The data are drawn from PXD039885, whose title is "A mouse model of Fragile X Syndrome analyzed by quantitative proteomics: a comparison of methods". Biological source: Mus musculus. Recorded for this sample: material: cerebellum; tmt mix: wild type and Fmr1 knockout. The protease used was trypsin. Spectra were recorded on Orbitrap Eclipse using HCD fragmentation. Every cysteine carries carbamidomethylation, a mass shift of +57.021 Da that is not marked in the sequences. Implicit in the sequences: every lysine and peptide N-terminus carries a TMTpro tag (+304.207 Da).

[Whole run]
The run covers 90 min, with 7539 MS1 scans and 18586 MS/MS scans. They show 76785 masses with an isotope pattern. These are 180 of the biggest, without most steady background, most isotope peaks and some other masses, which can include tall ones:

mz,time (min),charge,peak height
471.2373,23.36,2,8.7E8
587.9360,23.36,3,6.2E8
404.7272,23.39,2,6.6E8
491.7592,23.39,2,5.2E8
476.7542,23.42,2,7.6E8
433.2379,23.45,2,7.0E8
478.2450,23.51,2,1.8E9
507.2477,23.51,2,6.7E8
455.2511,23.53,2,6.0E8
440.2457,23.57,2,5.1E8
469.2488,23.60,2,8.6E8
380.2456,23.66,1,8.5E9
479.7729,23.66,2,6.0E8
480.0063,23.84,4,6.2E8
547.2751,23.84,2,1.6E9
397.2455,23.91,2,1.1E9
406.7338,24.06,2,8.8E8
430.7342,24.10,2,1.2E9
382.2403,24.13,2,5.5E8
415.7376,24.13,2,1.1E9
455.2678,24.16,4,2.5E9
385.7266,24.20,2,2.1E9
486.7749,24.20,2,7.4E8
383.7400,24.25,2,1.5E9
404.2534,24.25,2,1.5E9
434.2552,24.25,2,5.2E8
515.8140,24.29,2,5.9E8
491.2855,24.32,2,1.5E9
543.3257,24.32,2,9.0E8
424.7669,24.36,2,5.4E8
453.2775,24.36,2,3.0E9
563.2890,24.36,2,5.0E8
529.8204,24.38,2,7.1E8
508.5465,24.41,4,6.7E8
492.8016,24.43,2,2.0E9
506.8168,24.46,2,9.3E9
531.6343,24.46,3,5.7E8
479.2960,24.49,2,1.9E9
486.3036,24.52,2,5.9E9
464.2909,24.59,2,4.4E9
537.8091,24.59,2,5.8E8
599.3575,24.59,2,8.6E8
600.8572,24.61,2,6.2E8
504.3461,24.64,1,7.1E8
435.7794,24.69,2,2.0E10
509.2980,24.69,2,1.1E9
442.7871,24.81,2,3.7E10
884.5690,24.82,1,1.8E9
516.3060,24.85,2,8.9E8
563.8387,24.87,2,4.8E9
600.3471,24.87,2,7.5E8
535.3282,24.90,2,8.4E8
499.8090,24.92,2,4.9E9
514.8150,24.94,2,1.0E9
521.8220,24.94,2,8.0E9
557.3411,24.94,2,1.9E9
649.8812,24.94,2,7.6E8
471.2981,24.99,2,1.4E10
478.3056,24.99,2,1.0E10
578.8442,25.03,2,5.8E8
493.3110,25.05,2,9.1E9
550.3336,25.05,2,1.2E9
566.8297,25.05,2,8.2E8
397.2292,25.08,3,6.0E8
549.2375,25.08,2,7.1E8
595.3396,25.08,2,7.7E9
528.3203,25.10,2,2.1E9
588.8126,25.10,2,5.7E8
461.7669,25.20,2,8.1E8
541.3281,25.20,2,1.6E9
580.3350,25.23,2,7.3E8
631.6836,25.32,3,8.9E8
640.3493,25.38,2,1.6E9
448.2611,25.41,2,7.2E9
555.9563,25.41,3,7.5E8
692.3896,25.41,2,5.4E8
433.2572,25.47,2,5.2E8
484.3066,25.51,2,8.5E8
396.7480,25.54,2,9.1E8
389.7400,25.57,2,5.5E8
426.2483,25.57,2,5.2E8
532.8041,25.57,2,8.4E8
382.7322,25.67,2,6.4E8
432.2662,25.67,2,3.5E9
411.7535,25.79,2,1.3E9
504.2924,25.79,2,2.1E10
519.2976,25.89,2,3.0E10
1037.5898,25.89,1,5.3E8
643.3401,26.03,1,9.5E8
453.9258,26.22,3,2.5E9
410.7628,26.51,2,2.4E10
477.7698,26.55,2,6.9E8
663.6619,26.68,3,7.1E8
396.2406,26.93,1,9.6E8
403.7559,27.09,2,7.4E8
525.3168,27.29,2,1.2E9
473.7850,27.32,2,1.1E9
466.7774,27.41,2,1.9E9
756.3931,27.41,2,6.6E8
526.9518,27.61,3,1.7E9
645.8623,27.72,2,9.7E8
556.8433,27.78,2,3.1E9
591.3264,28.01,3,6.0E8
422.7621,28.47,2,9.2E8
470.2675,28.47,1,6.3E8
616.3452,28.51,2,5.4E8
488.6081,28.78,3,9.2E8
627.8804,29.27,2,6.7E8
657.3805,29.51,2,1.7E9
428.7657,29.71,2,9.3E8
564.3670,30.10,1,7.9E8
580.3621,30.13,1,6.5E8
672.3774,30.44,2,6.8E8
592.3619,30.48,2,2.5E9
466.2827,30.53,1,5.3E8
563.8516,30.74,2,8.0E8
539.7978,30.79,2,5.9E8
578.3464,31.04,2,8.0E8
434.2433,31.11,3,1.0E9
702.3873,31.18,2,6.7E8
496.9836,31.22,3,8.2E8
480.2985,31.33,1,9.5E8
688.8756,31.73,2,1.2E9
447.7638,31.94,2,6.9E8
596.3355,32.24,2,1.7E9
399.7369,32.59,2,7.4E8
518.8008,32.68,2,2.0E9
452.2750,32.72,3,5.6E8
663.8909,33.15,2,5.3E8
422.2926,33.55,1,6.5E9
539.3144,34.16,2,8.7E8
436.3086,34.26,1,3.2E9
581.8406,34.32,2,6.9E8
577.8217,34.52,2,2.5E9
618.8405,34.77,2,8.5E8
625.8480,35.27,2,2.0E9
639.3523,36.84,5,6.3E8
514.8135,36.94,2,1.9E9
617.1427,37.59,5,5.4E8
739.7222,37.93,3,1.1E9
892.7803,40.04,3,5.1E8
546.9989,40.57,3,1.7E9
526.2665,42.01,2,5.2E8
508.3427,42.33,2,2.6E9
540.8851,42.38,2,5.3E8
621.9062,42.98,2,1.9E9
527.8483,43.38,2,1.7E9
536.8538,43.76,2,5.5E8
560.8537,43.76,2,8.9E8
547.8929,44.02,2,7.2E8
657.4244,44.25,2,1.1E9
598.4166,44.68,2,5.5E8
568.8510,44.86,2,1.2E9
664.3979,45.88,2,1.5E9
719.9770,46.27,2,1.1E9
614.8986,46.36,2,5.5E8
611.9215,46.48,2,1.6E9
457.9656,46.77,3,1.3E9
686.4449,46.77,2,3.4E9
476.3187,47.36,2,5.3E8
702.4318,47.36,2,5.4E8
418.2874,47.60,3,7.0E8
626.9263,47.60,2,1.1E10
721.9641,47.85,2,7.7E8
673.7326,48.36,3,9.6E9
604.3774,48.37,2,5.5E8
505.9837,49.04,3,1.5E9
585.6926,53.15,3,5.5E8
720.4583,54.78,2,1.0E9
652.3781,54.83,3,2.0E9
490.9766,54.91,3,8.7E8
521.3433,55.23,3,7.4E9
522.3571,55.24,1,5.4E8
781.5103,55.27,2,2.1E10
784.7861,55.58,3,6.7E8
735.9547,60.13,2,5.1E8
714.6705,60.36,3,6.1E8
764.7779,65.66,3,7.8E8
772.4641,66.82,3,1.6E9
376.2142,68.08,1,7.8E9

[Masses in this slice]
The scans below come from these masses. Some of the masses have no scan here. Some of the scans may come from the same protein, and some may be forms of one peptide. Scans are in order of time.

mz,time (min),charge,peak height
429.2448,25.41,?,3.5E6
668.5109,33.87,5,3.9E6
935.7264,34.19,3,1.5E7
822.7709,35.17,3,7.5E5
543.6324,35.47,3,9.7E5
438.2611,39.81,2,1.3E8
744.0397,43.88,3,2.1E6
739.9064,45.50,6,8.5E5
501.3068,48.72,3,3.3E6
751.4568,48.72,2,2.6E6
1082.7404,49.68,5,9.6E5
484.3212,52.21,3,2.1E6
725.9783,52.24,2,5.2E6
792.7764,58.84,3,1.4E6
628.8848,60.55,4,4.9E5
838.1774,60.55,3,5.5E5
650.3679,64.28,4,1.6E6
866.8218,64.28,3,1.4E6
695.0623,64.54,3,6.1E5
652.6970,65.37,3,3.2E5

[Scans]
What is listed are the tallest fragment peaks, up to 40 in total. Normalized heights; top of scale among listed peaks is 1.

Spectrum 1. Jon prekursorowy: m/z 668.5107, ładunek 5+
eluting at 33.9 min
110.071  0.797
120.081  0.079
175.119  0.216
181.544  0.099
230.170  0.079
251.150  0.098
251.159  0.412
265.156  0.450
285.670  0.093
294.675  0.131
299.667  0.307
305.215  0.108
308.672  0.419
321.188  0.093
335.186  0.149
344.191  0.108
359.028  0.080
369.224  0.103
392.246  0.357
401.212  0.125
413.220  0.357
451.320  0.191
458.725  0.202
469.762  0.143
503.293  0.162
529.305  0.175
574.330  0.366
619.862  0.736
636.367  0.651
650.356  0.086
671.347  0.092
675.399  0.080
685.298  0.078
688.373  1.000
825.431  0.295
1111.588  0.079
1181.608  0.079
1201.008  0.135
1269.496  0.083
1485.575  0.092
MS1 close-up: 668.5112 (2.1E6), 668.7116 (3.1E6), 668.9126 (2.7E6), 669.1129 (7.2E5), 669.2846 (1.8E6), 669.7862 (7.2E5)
Proposed sequence: SHSANDSEEFFREDDSGADLHNATNLR
Conf.: firm, 99%
Labelled peaks:
110.071  0.797 <imm. H>
120.081  0.079 <imm. F>
175.119  0.216 <y1+>
181.544  0.099 <none>
230.170  0.079 <none>
251.150  0.098 <LH internal>
251.159  0.412 <none>
265.156  0.450 <b2++>
285.670  0.093 <none>
294.675  0.131 <none>
299.667  0.307 <b3-H2O++>
305.215  0.108 <whole tag>
308.672  0.419 <b3++>
321.188  0.093 <none>
335.186  0.149 <b4-H2O++>
344.191  0.108 <b4++>
359.028  0.080 <none>
369.224  0.103 <none>
392.246  0.357 <b1+>
401.212  0.125 <b5++>
413.220  0.357 <y7++>
451.320  0.191 <none>
458.725  0.202 <b6++>
469.762  0.143 <y8++>
503.293  0.162 <y4+>
529.305  0.175 <b2+>
574.330  0.366 <y5+>
619.862  0.736 <none>
636.367  0.651 <none>
650.356  0.086 <none>
671.347  0.092 <y6-NH3+>
675.399  0.080 <none>
685.298  0.078 <none>
688.373  1.000 <y6+>
825.431  0.295 <y7+>
1111.588  0.079 <none>
1181.608  0.079 <y11+>
1201.008  0.135 <b19++>
1269.496  0.083 <none>
1485.575  0.092 <none>

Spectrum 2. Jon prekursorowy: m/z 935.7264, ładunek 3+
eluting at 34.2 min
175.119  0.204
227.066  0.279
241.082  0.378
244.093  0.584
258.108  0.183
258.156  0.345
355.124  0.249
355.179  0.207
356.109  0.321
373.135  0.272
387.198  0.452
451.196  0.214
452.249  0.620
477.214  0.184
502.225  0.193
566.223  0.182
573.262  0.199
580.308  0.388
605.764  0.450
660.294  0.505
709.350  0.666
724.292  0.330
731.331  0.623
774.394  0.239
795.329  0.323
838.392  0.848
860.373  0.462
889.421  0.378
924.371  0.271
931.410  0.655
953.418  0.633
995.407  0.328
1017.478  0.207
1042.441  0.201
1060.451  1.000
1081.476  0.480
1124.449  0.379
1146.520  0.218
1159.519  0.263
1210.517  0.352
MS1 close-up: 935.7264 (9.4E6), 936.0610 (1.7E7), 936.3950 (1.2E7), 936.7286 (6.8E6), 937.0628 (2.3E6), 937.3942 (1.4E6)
Proposed sequence: M(ox)QEEDQEEDQVEAEASADEM(ox)R
Conf.: firm, 99%
Labelled peaks:
175.119  0.204 <y1+>
227.066  0.279 <none>
241.082  0.378 <none>
244.093  0.584 <DQ internal>
258.108  0.183 <QE internal>
258.156  0.345 <y2-CH4SO+>
355.124  0.249 <EDQ-H2O internal>
355.179  0.207 <none>
356.109  0.321 <none>
373.135  0.272 <EDQ internal>
387.198  0.452 <y3-CH4SO+>
451.196  0.214 <y3+>
452.249  0.620 <b1+>
477.214  0.184 <none>
502.225  0.193 <y4-CH4SO+>
566.223  0.182 <y4+>
573.262  0.199 <y5-CH4SO+>
580.308  0.388 <b2+>
605.764  0.450 <none>
660.294  0.505 <y6-CH4SO+>
709.350  0.666 <b3+>
724.292  0.330 <y6+>
731.331  0.623 <y7-CH4SO+>
774.394  0.239 <b4-CH4SO+>
795.329  0.323 <y7+>
838.392  0.848 <b4+>
860.373  0.462 <y8-CH4SO+>
889.421  0.378 <b5-CH4SO+>
924.371  0.271 <y8+>
931.410  0.655 <y9-CH4SO+>
953.418  0.633 <b5+>
995.407  0.328 <y9+>
1017.478  0.207 <b6-CH4SO+>
1042.441  0.201 <none>
1060.451  1.000 <y10-CH4SO+>
1081.476  0.480 <b6+>
1124.449  0.379 <y10+>
1146.520  0.218 <b7-CH4SO+>
1159.519  0.263 <y11-CH4SO+>
1210.517  0.352 <b7+>

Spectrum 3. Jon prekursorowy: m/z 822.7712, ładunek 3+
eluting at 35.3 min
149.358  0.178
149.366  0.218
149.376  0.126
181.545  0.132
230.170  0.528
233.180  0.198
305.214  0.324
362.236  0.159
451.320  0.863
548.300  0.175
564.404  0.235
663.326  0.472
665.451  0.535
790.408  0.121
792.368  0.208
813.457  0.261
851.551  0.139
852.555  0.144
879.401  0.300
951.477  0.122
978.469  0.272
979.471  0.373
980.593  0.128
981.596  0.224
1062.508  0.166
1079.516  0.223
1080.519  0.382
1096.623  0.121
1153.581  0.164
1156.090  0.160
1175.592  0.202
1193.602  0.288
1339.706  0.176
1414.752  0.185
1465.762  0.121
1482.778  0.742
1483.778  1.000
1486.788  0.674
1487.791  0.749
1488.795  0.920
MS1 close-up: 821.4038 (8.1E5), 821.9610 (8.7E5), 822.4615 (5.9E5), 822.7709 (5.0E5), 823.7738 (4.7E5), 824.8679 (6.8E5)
Proposed sequence: GEGISPLREEAAGAEDEK
Conf.: tentative, 60%
Also possible: another sequence or form [tentative, 40%]
Labelled peaks:
149.358  0.178 <none>
149.366  0.218 <none>
149.376  0.126 <none>
181.545  0.132 <none>
230.170  0.528 <none>
233.180  0.198 <none>
305.214  0.324 <whole tag>
362.236  0.159 <b1+>
451.320  0.863 <y1+>
548.300  0.175 <b3+>
564.404  0.235 <none>
663.326  0.472 <none>
665.451  0.535 <none>
790.408  0.121 <none>
792.368  0.208 <none>
813.457  0.261 <none>
851.551  0.139 <none>
852.555  0.144 <none>
879.401  0.300 <none>
951.477  0.122 <y15-NH3++>
978.469  0.272 <none>
979.471  0.373 <none>
980.593  0.128 <none>
981.596  0.224 <none>
1062.508  0.166 <none>
1079.516  0.223 <none>
1080.519  0.382 <none>
1096.623  0.121 <b8-H2O+>
1153.581  0.164 <none>
1156.090  0.160 <none>
1175.592  0.202 <none>
1193.602  0.288 <none>
1339.706  0.176 <none>
1414.752  0.185 <none>
1465.762  0.121 <none>
1482.778  0.742 <none>
1483.778  1.000 <none>
1486.788  0.674 <none>
1487.791  0.749 <none>
1488.795  0.920 <none>

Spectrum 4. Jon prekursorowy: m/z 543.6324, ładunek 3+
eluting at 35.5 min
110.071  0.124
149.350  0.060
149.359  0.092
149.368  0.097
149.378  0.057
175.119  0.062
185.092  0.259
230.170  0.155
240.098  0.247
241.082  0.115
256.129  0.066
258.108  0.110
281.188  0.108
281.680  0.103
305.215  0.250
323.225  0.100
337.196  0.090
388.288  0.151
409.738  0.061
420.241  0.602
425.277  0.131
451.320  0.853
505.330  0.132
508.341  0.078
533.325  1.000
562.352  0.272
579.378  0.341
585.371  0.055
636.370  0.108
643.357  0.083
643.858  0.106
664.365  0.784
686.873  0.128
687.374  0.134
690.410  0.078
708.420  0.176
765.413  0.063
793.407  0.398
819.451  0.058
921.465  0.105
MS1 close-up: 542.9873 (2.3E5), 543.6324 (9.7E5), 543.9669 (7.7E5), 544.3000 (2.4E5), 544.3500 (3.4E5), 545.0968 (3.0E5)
Proposed sequence: DIMEQEQK
Conf.: firm, 99%
Labelled peaks:
110.071  0.124 <none>
149.350  0.060 <none>
149.359  0.092 <none>
149.368  0.097 <none>
149.378  0.057 <none>
175.119  0.062 <none>
185.092  0.259 <none>
230.170  0.155 <none>
240.098  0.247 <EQ-H2O internal>
241.082  0.115 <none>
256.129  0.066 <none>
258.108  0.110 <EQ internal>
281.188  0.108 <none>
281.680  0.103 <y2-NH3++>
305.215  0.250 <whole tag>
323.225  0.100 <none>
337.196  0.090 <none>
388.288  0.151 <none>
409.738  0.061 <y4-H2O++>
420.241  0.602 <b1+>
425.277  0.131 <none>
451.320  0.853 <y1+>
505.330  0.132 <a2+>
508.341  0.078 <none>
533.325  1.000 <b2+>
562.352  0.272 <y2-NH3+>
579.378  0.341 <y2+>
585.371  0.055 <none>
636.370  0.108 <a3+>
643.357  0.083 <none>
643.858  0.106 <none>
664.365  0.784 <b3+>
686.873  0.128 <none>
687.374  0.134 <none>
690.410  0.078 <y3-H2O+>
708.420  0.176 <y3+>
765.413  0.063 <a4+>
793.407  0.398 <b4+>
819.451  0.058 <y4-NH3+>
921.465  0.105 <b5+>

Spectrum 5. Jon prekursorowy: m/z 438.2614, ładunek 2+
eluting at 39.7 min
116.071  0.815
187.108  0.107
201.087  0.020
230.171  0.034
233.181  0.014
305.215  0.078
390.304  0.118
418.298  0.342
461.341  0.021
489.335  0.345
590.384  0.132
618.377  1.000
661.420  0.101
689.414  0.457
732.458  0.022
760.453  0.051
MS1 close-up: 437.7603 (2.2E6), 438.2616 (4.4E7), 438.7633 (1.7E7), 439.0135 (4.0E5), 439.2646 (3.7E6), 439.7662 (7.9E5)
Proposed sequence: unidentified

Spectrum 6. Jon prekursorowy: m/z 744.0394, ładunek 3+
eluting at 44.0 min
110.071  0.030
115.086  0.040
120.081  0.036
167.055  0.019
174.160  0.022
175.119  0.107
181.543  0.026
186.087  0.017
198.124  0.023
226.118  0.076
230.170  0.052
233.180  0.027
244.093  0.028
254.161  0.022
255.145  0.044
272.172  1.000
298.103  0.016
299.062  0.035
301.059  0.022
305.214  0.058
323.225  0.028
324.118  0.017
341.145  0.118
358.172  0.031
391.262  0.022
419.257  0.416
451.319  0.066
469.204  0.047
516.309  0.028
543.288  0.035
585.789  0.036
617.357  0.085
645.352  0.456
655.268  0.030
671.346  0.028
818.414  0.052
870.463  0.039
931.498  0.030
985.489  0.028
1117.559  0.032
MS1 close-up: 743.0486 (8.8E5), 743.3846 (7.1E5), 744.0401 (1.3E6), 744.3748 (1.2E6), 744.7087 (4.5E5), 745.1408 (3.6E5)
Proposed sequence: NPEPQDQGELFQGVDPR
Conf.: firm, 99%
Labelled peaks:
110.071  0.030 <none>
115.086  0.040 <none>
120.081  0.036 <imm. F>
167.055  0.019 <none>
174.160  0.022 <none>
175.119  0.107 <y1+>
181.543  0.026 <none>
186.087  0.017 <QG internal>
198.124  0.023 <PQ-CO internal>
226.118  0.076 <PQ internal>
230.170  0.052 <none>
233.180  0.027 <none>
244.093  0.028 <QD internal>
254.161  0.022 <y2-H2O+>
255.145  0.044 <y2-NH3+>
272.172  1.000 <y2+>
298.103  0.016 <none>
299.062  0.035 <none>
301.059  0.022 <none>
305.214  0.058 <whole tag>
323.225  0.028 <none>
324.118  0.017 <none>
341.145  0.118 <PQD internal>
358.172  0.031 <none>
391.262  0.022 <a1+>
419.257  0.416 <b1+>
451.319  0.066 <none>
469.204  0.047 <PQDQ internal>
516.309  0.028 <b2+>
543.288  0.035 <y5+>
585.789  0.036 <none>
617.357  0.085 <a3+>
645.352  0.456 <b3+>
655.268  0.030 <PQDQGE internal>
671.346  0.028 <y6+>
818.414  0.052 <y7+>
870.463  0.039 <b5+>
931.498  0.030 <y8+>
985.489  0.028 <b6+>
1117.559  0.032 <y10+>

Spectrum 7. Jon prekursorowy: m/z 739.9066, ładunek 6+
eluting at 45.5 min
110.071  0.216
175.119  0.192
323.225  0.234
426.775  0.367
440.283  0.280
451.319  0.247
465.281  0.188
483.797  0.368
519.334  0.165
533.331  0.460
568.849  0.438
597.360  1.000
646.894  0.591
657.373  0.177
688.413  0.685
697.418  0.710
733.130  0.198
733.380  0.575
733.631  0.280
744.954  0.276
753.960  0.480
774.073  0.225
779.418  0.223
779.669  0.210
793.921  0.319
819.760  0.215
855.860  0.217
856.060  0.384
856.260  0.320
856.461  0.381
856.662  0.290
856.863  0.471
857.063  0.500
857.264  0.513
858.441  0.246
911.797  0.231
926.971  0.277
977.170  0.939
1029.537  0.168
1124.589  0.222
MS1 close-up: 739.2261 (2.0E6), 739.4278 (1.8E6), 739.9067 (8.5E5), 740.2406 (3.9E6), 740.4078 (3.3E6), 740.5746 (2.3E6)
Proposed sequence: no peptide assigned

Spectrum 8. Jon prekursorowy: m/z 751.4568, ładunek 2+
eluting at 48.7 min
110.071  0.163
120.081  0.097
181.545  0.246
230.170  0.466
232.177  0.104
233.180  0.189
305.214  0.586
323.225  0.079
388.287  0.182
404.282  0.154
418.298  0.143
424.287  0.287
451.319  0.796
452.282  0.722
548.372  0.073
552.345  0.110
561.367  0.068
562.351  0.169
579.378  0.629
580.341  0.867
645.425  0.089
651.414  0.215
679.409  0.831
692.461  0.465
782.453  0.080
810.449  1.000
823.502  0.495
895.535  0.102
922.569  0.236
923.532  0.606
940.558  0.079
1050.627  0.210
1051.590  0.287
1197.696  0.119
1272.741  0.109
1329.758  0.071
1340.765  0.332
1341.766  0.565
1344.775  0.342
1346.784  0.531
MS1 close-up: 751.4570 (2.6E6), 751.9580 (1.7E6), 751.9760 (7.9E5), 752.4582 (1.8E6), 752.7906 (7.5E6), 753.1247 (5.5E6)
Proposed sequence: FQVMIQK
Conf.: firm, 99%
Labelled peaks:
110.071  0.163 <none>
120.081  0.097 <imm. F>
181.545  0.246 <none>
230.170  0.466 <none>
232.177  0.104 <none>
233.180  0.189 <none>
305.214  0.586 <whole tag>
323.225  0.079 <none>
388.287  0.182 <none>
404.282  0.154 <none>
418.298  0.143 <none>
424.287  0.287 <a1+>
451.319  0.796 <y1+>
452.282  0.722 <b1+>
548.372  0.073 <none>
552.345  0.110 <a2+>
561.367  0.068 <y2-H2O+>
562.351  0.169 <y2-NH3+>
579.378  0.629 <y2+>
580.341  0.867 <b2+>
645.425  0.089 <none>
651.414  0.215 <a3+>
679.409  0.831 <b3+>
692.461  0.465 <y3+>
782.453  0.080 <a4+>
810.449  1.000 <b4+>
823.502  0.495 <y4+>
895.535  0.102 <a5+>
922.569  0.236 <y5+>
923.532  0.606 <b5+>
940.558  0.079 <none>
1050.627  0.210 <y6+>
1051.590  0.287 <b6+>
1197.696  0.119 <none>
1272.741  0.109 <none>
1329.758  0.071 <none>
1340.765  0.332 <none>
1341.766  0.565 <none>
1344.775  0.342 <none>
1346.784  0.531 <none>

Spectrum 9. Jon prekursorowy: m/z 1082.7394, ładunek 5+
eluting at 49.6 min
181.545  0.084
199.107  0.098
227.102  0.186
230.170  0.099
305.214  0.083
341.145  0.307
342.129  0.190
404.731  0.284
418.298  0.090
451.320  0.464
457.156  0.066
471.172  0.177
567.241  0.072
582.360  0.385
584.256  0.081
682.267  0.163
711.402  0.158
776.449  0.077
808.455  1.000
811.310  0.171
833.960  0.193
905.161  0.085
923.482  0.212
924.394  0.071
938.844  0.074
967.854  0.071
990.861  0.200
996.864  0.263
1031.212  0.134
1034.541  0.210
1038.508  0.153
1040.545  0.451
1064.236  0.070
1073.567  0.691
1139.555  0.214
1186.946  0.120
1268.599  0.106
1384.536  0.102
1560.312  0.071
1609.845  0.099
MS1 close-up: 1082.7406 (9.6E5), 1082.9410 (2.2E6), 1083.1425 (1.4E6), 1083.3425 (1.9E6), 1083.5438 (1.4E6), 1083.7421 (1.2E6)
Proposed sequence: LQSEEVEKDAGVKEEETSSMVPQDPEDELETDDPEMK
Conf.: firm, 99%
Labelled peaks:
181.545  0.084 <none>
199.107  0.098 <PE-CO internal>
227.102  0.186 <PE internal>
230.170  0.099 <none>
305.214  0.083 <whole tag>
341.145  0.307 <PQD internal>
342.129  0.190 <DPE internal>
404.731  0.284 <y4++>
418.298  0.090 <b1+>
451.320  0.464 <y1+>
457.156  0.066 <DPED internal>
471.172  0.177 <PEDE internal>
567.241  0.072 <PQDPE internal>
582.360  0.385 <y2+>
584.256  0.081 <PEDEL internal>
682.267  0.163 <PQDPED internal>
711.402  0.158 <y3+>
776.449  0.077 <b8++>
808.455  1.000 <y4+>
811.310  0.171 <none>
833.960  0.193 <b9++>
905.161  0.085 <b16+++>
923.482  0.212 <y5+>
924.394  0.071 <none>
938.844  0.074 <b17+++>
967.854  0.071 <b18+++>
990.861  0.200 <none>
996.864  0.263 <b19+++>
1031.212  0.134 <none>
1034.541  0.210 <none>
1038.508  0.153 <y6+>
1040.545  0.451 <b20+++>
1064.236  0.070 <none>
1073.567  0.691 <b21+++>
1139.555  0.214 <y7+>
1186.946  0.120 <b24+++>
1268.599  0.106 <y8+>
1384.536  0.102 <none>
1560.312  0.071 <b20++>
1609.845  0.099 <b21++>

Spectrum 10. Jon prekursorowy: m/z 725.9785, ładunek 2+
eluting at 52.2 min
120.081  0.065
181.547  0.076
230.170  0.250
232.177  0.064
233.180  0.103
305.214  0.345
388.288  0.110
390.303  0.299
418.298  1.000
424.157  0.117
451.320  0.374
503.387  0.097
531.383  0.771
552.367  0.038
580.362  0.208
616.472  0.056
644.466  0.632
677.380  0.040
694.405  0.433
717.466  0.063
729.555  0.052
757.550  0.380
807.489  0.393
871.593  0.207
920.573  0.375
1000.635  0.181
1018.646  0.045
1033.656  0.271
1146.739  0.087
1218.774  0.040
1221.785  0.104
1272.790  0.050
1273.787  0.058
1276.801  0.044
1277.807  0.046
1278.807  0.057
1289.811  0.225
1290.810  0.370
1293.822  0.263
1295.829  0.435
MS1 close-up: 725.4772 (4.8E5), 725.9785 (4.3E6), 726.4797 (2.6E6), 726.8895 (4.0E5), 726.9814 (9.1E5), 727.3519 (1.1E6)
Proposed sequence: LILLNEK
Conf.: good, 90%
Also possible: LILINEK [speculative, 10%]
Leucine and isoleucine cannot be told apart here.
Labelled peaks, taking the likeliest candidate:
120.081  0.065 <none>
181.547  0.076 <none>
230.170  0.250 <none>
232.177  0.064 <none>
233.180  0.103 <none>
305.214  0.345 <whole tag>
388.288  0.110 <none>
390.303  0.299 <a1+>
418.298  1.000 <b1+>
424.157  0.117 <none>
451.320  0.374 <y1+>
503.387  0.097 <a2+>
531.383  0.771 <b2+>
552.367  0.038 <none>
580.362  0.208 <y2+>
616.472  0.056 <a3+>
644.466  0.632 <b3+>
677.380  0.040 <y3-NH3+>
694.405  0.433 <y3+>
717.466  0.063 <parent-NH3++>
729.555  0.052 <a4+>
757.550  0.380 <b4+>
807.489  0.393 <y4+>
871.593  0.207 <b5+>
920.573  0.375 <y5+>
1000.635  0.181 <b6+>
1018.646  0.045 <none>
1033.656  0.271 <y6+>
1146.739  0.087 <none>
1218.774  0.040 <none>
1221.785  0.104 <none>
1272.790  0.050 <none>
1273.787  0.058 <none>
1276.801  0.044 <none>
1277.807  0.046 <none>
1278.807  0.057 <none>
1289.811  0.225 <none>
1290.810  0.370 <none>
1293.822  0.263 <none>
1295.829  0.435 <none>

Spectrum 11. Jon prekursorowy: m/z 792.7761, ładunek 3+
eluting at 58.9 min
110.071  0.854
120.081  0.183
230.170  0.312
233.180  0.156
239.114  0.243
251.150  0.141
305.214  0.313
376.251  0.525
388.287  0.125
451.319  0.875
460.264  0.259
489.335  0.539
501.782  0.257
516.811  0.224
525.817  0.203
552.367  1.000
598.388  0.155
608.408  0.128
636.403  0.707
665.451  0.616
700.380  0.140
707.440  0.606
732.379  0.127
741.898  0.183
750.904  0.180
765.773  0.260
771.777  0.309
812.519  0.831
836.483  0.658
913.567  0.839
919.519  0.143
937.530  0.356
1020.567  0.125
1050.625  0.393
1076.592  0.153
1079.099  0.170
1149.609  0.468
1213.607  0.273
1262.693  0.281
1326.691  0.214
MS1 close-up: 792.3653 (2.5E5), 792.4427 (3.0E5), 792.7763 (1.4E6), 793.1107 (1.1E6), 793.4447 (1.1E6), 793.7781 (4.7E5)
Proposed sequence: ALFAETM(ox)ELHTFLTK
Conf.: firm, 99%
Labelled peaks:
110.071  0.854 <imm. H>
120.081  0.183 <imm. F>
230.170  0.312 <none>
233.180  0.156 <none>
239.114  0.243 <HT internal>
251.150  0.141 <LH internal>
305.214  0.313 <whole tag>
376.251  0.525 <b1+>
388.287  0.125 <none>
451.319  0.875 <y1+>
460.264  0.259 <none>
489.335  0.539 <b2+>
501.782  0.257 <none>
516.811  0.224 <y6-H2O++>
525.817  0.203 <y6++>
552.367  1.000 <y2+>
598.388  0.155 <none>
608.408  0.128 <a3+>
636.403  0.707 <b3+>
665.451  0.616 <y3+>
700.380  0.140 <none>
707.440  0.606 <b4+>
732.379  0.127 <b10++>
741.898  0.183 <none>
750.904  0.180 <none>
765.773  0.260 <none>
771.777  0.309 <none>
812.519  0.831 <y4+>
836.483  0.658 <b5+>
913.567  0.839 <y5+>
919.519  0.143 <b6-H2O+>
937.530  0.356 <b6+>
1020.567  0.125 <b7-CH4SO+>
1050.625  0.393 <y6+>
1076.592  0.153 <none>
1079.099  0.170 <none>
1149.609  0.468 <b8-CH4SO+>
1213.607  0.273 <b8+>
1262.693  0.281 <b9-CH4SO+>
1326.691  0.214 <b9+>

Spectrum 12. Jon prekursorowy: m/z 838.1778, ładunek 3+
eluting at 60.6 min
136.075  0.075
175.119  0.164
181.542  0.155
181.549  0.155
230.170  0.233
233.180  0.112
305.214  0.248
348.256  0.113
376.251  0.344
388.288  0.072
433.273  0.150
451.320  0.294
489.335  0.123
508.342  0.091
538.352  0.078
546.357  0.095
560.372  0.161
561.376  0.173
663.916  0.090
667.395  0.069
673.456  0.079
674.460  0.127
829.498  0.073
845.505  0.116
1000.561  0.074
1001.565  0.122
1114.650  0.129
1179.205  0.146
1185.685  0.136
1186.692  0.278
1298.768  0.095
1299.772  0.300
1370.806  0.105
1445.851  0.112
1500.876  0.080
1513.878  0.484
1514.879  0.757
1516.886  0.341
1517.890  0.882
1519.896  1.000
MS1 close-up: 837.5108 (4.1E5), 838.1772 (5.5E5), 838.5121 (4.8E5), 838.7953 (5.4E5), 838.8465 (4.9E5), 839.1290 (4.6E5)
Proposed sequence: QLLADLIDKNLESK
Conf.: good, 90%
Labelled peaks:
136.075  0.075 <none>
175.119  0.164 <none>
181.542  0.155 <none>
181.549  0.155 <none>
230.170  0.233 <none>
233.180  0.112 <none>
305.214  0.248 <whole tag>
348.256  0.113 <none>
376.251  0.344 <none>
388.288  0.072 <none>
433.273  0.150 <b1+>
451.320  0.294 <y1+>
489.335  0.123 <none>
508.342  0.091 <none>
538.352  0.078 <y2+>
546.357  0.095 <b2+>
560.372  0.161 <none>
561.376  0.173 <none>
663.916  0.090 <y6++>
667.395  0.069 <y3+>
673.456  0.079 <none>
674.460  0.127 <none>
829.498  0.073 <none>
845.505  0.116 <b5+>
1000.561  0.074 <none>
1001.565  0.122 <none>
1114.650  0.129 <none>
1179.205  0.146 <none>
1185.685  0.136 <none>
1186.692  0.278 <b8+>
1298.768  0.095 <none>
1299.772  0.300 <none>
1370.806  0.105 <none>
1445.851  0.112 <none>
1500.876  0.080 <none>
1513.878  0.484 <none>
1514.879  0.757 <none>
1516.886  0.341 <none>
1517.890  0.882 <none>
1519.896  1.000 <none>

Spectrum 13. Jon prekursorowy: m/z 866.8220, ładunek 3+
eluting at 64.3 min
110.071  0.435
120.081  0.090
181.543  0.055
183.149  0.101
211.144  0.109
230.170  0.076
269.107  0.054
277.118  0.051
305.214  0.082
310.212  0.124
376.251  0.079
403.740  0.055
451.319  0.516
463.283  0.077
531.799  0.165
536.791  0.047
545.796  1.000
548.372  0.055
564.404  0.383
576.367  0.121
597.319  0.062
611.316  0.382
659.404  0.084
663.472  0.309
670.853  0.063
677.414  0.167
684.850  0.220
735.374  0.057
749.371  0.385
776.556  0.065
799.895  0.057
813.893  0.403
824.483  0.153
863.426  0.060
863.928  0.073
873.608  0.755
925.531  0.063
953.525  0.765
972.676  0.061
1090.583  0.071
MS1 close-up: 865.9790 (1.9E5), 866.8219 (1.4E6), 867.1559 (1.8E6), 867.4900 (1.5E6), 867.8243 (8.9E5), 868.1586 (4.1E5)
Proposed sequence: ASITFEHMFEEVPIVIK
Conf.: firm, 99%
Labelled peaks:
110.071  0.435 <imm. H>
120.081  0.090 <imm. F>
181.543  0.055 <none>
183.149  0.101 <PI-CO internal>
211.144  0.109 <PI internal>
230.170  0.076 <none>
269.107  0.054 <HM internal>
277.118  0.051 <FE internal>
305.214  0.082 <whole tag>
310.212  0.124 <VPI internal>
376.251  0.079 <b1+>
403.740  0.055 <none>
451.319  0.516 <y1+>
463.283  0.077 <b2+>
531.799  0.165 <none>
536.791  0.047 <b7-H2O++>
545.796  1.000 <b7++>
548.372  0.055 <a3+>
564.404  0.383 <y2+>
576.367  0.121 <b3+>
597.319  0.062 <none>
611.316  0.382 <b8++>
659.404  0.084 <b4-H2O+>
663.472  0.309 <y3+>
670.853  0.063 <none>
677.414  0.167 <b4+>
684.850  0.220 <b9++>
735.374  0.057 <none>
749.371  0.385 <b10++>
776.556  0.065 <y4+>
799.895  0.057 <none>
813.893  0.403 <b11++>
824.483  0.153 <b5+>
863.426  0.060 <b12++>
863.928  0.073 <b12++ M+1>
873.608  0.755 <y5+>
925.531  0.063 <a6+>
953.525  0.765 <b6+>
972.676  0.061 <y6+>
1090.583  0.071 <b7+>

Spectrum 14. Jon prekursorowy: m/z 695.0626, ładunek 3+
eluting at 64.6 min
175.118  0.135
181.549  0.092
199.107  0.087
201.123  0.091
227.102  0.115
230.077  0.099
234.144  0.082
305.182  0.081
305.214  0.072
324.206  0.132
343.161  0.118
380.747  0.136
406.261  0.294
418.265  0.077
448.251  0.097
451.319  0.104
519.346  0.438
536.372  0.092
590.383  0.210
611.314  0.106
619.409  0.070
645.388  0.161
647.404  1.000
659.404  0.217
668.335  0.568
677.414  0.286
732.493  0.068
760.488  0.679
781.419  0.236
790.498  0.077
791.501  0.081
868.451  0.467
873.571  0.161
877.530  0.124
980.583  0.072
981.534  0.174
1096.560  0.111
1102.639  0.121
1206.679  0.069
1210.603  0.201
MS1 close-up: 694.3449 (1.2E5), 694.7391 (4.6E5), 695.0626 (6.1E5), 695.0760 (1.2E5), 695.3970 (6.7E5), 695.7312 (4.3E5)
Proposed sequence: TLQLLNDLSIGYSSVR
Conf.: firm, 99%
Labelled peaks:
175.118  0.135 <y1+>
181.549  0.092 <none>
199.107  0.087 <none>
201.123  0.091 <LS internal>
227.102  0.115 <none>
230.077  0.099 <ND internal>
234.144  0.082 <none>
305.182  0.081 <none>
305.214  0.072 <whole tag>
324.206  0.132 <none>
343.161  0.118 <LND internal>
380.747  0.136 <none>
406.261  0.294 <b1+>
418.265  0.077 <none>
448.251  0.097 <y4+>
451.319  0.104 <none>
519.346  0.438 <b2+>
536.372  0.092 <none>
590.383  0.210 <none>
611.314  0.106 <y5+>
619.409  0.070 <a3+>
645.388  0.161 <none>
647.404  1.000 <b3+>
659.404  0.217 <none>
668.335  0.568 <y6+>
677.414  0.286 <none>
732.493  0.068 <a4+>
760.488  0.679 <b4+>
781.419  0.236 <y7+>
790.498  0.077 <none>
791.501  0.081 <none>
868.451  0.467 <y8+>
873.571  0.161 <b5+>
877.530  0.124 <none>
980.583  0.072 <none>
981.534  0.174 <y9+>
1096.560  0.111 <y10+>
1102.639  0.121 <b7+>
1206.679  0.069 <none>
1210.603  0.201 <y11+>

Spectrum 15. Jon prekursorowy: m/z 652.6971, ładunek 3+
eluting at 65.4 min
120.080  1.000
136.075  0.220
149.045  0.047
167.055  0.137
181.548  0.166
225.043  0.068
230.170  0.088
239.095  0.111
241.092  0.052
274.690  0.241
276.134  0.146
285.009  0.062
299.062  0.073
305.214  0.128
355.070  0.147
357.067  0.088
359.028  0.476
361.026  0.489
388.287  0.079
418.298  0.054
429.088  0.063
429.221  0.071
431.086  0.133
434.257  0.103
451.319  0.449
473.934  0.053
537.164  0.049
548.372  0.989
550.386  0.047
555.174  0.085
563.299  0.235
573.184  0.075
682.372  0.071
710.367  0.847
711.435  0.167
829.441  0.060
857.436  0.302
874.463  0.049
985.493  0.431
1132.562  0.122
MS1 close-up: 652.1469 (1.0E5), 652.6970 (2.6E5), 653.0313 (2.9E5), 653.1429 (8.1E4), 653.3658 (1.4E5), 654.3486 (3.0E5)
Proposed sequence: EEFFQFLYPK
Conf.: firm, 99%
Labelled peaks:
120.080  1.000 <imm. F>
136.075  0.220 <imm. Y>
149.045  0.047 <none>
167.055  0.137 <none>
181.548  0.166 <none>
225.043  0.068 <none>
230.170  0.088 <none>
239.095  0.111 <none>
241.092  0.052 <none>
274.690  0.241 <y2++>
276.134  0.146 <FQ internal>
285.009  0.062 <none>
299.062  0.073 <none>
305.214  0.128 <whole tag>
355.070  0.147 <none>
357.067  0.088 <none>
359.028  0.476 <none>
361.026  0.489 <none>
388.287  0.079 <none>
418.298  0.054 <none>
429.088  0.063 <none>
429.221  0.071 <none>
431.086  0.133 <none>
434.257  0.103 <b1+>
451.319  0.449 <y1+>
473.934  0.053 <none>
537.164  0.049 <none>
548.372  0.989 <y2+>
550.386  0.047 <none>
555.174  0.085 <none>
563.299  0.235 <b2+>
573.184  0.075 <none>
682.372  0.071 <a3+>
710.367  0.847 <b3+>
711.435  0.167 <y3+>
829.441  0.060 <a4+>
857.436  0.302 <b4+>
874.463  0.049 <none>
985.493  0.431 <b5+>
1132.562  0.122 <b6+>

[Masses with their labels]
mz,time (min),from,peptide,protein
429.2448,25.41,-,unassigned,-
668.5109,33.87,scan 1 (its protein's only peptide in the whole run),SHSANDSEEFFREDDSGADLHNATNLR,RIKEN cDNA 5031439G07 gene (B1APX2) (rests on one peptide)
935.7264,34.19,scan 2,M(ox)QEEDQEEDQVEAEASADEM(ox)R,Camk4
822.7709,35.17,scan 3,GEGISPLREEAAGAEDEK (uncertain),"Camsap2, if the peptide is right"
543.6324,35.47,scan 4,DIMEQEQK,Camsap2
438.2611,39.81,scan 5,unassigned,-
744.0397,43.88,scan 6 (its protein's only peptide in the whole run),NPEPQDQGELFQGVDPR,Vgf (rests on one peptide)
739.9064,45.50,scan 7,unassigned,-
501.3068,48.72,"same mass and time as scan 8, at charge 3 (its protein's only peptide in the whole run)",FQVMIQK,Trappc6b (rests on one peptide)
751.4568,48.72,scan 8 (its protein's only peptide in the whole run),FQVMIQK,Trappc6b (rests on one peptide)
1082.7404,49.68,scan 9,LQSEEVEKDAGVKEEETSSMVPQDPEDELETDDPEMK,Camk4
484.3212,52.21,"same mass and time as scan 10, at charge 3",LILLNEK,Xpo7 (or a close relative)
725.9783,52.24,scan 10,LILLNEK,Xpo7 (or a close relative)
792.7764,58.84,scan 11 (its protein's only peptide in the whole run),ALFAETM(ox)ELHTFLTK,Spire1 (rests on one peptide)
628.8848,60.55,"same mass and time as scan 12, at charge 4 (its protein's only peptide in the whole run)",QLLADLIDKNLESK,Plxna4 (rests on one peptide)
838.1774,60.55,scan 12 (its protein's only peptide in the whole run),QLLADLIDKNLESK,Plxna4 (rests on one peptide)
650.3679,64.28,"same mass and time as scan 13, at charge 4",ASITFEHMFEEVPIVIK,Eif3h
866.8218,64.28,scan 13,ASITFEHMFEEVPIVIK,Eif3h
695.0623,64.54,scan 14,TLQLLNDLSIGYSSVR,Xpo7
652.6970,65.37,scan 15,EEFFQFLYPK,Atp5pb

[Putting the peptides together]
- Scans 2 and 9: 2 peptides of Calcium/calmodulin-dependent protein kinase type IV (Camk4, P08414). These scans cover residues 372-392 and 394-430 of its 469 residues.
- Scans 10 and 14: 2 peptides of Exportin-7 (Xpo7, Q9EPK7). These scans cover residues 613-628 and 1008-1014 of its 1087 residues. 1 of the peptides could also come from a close relative.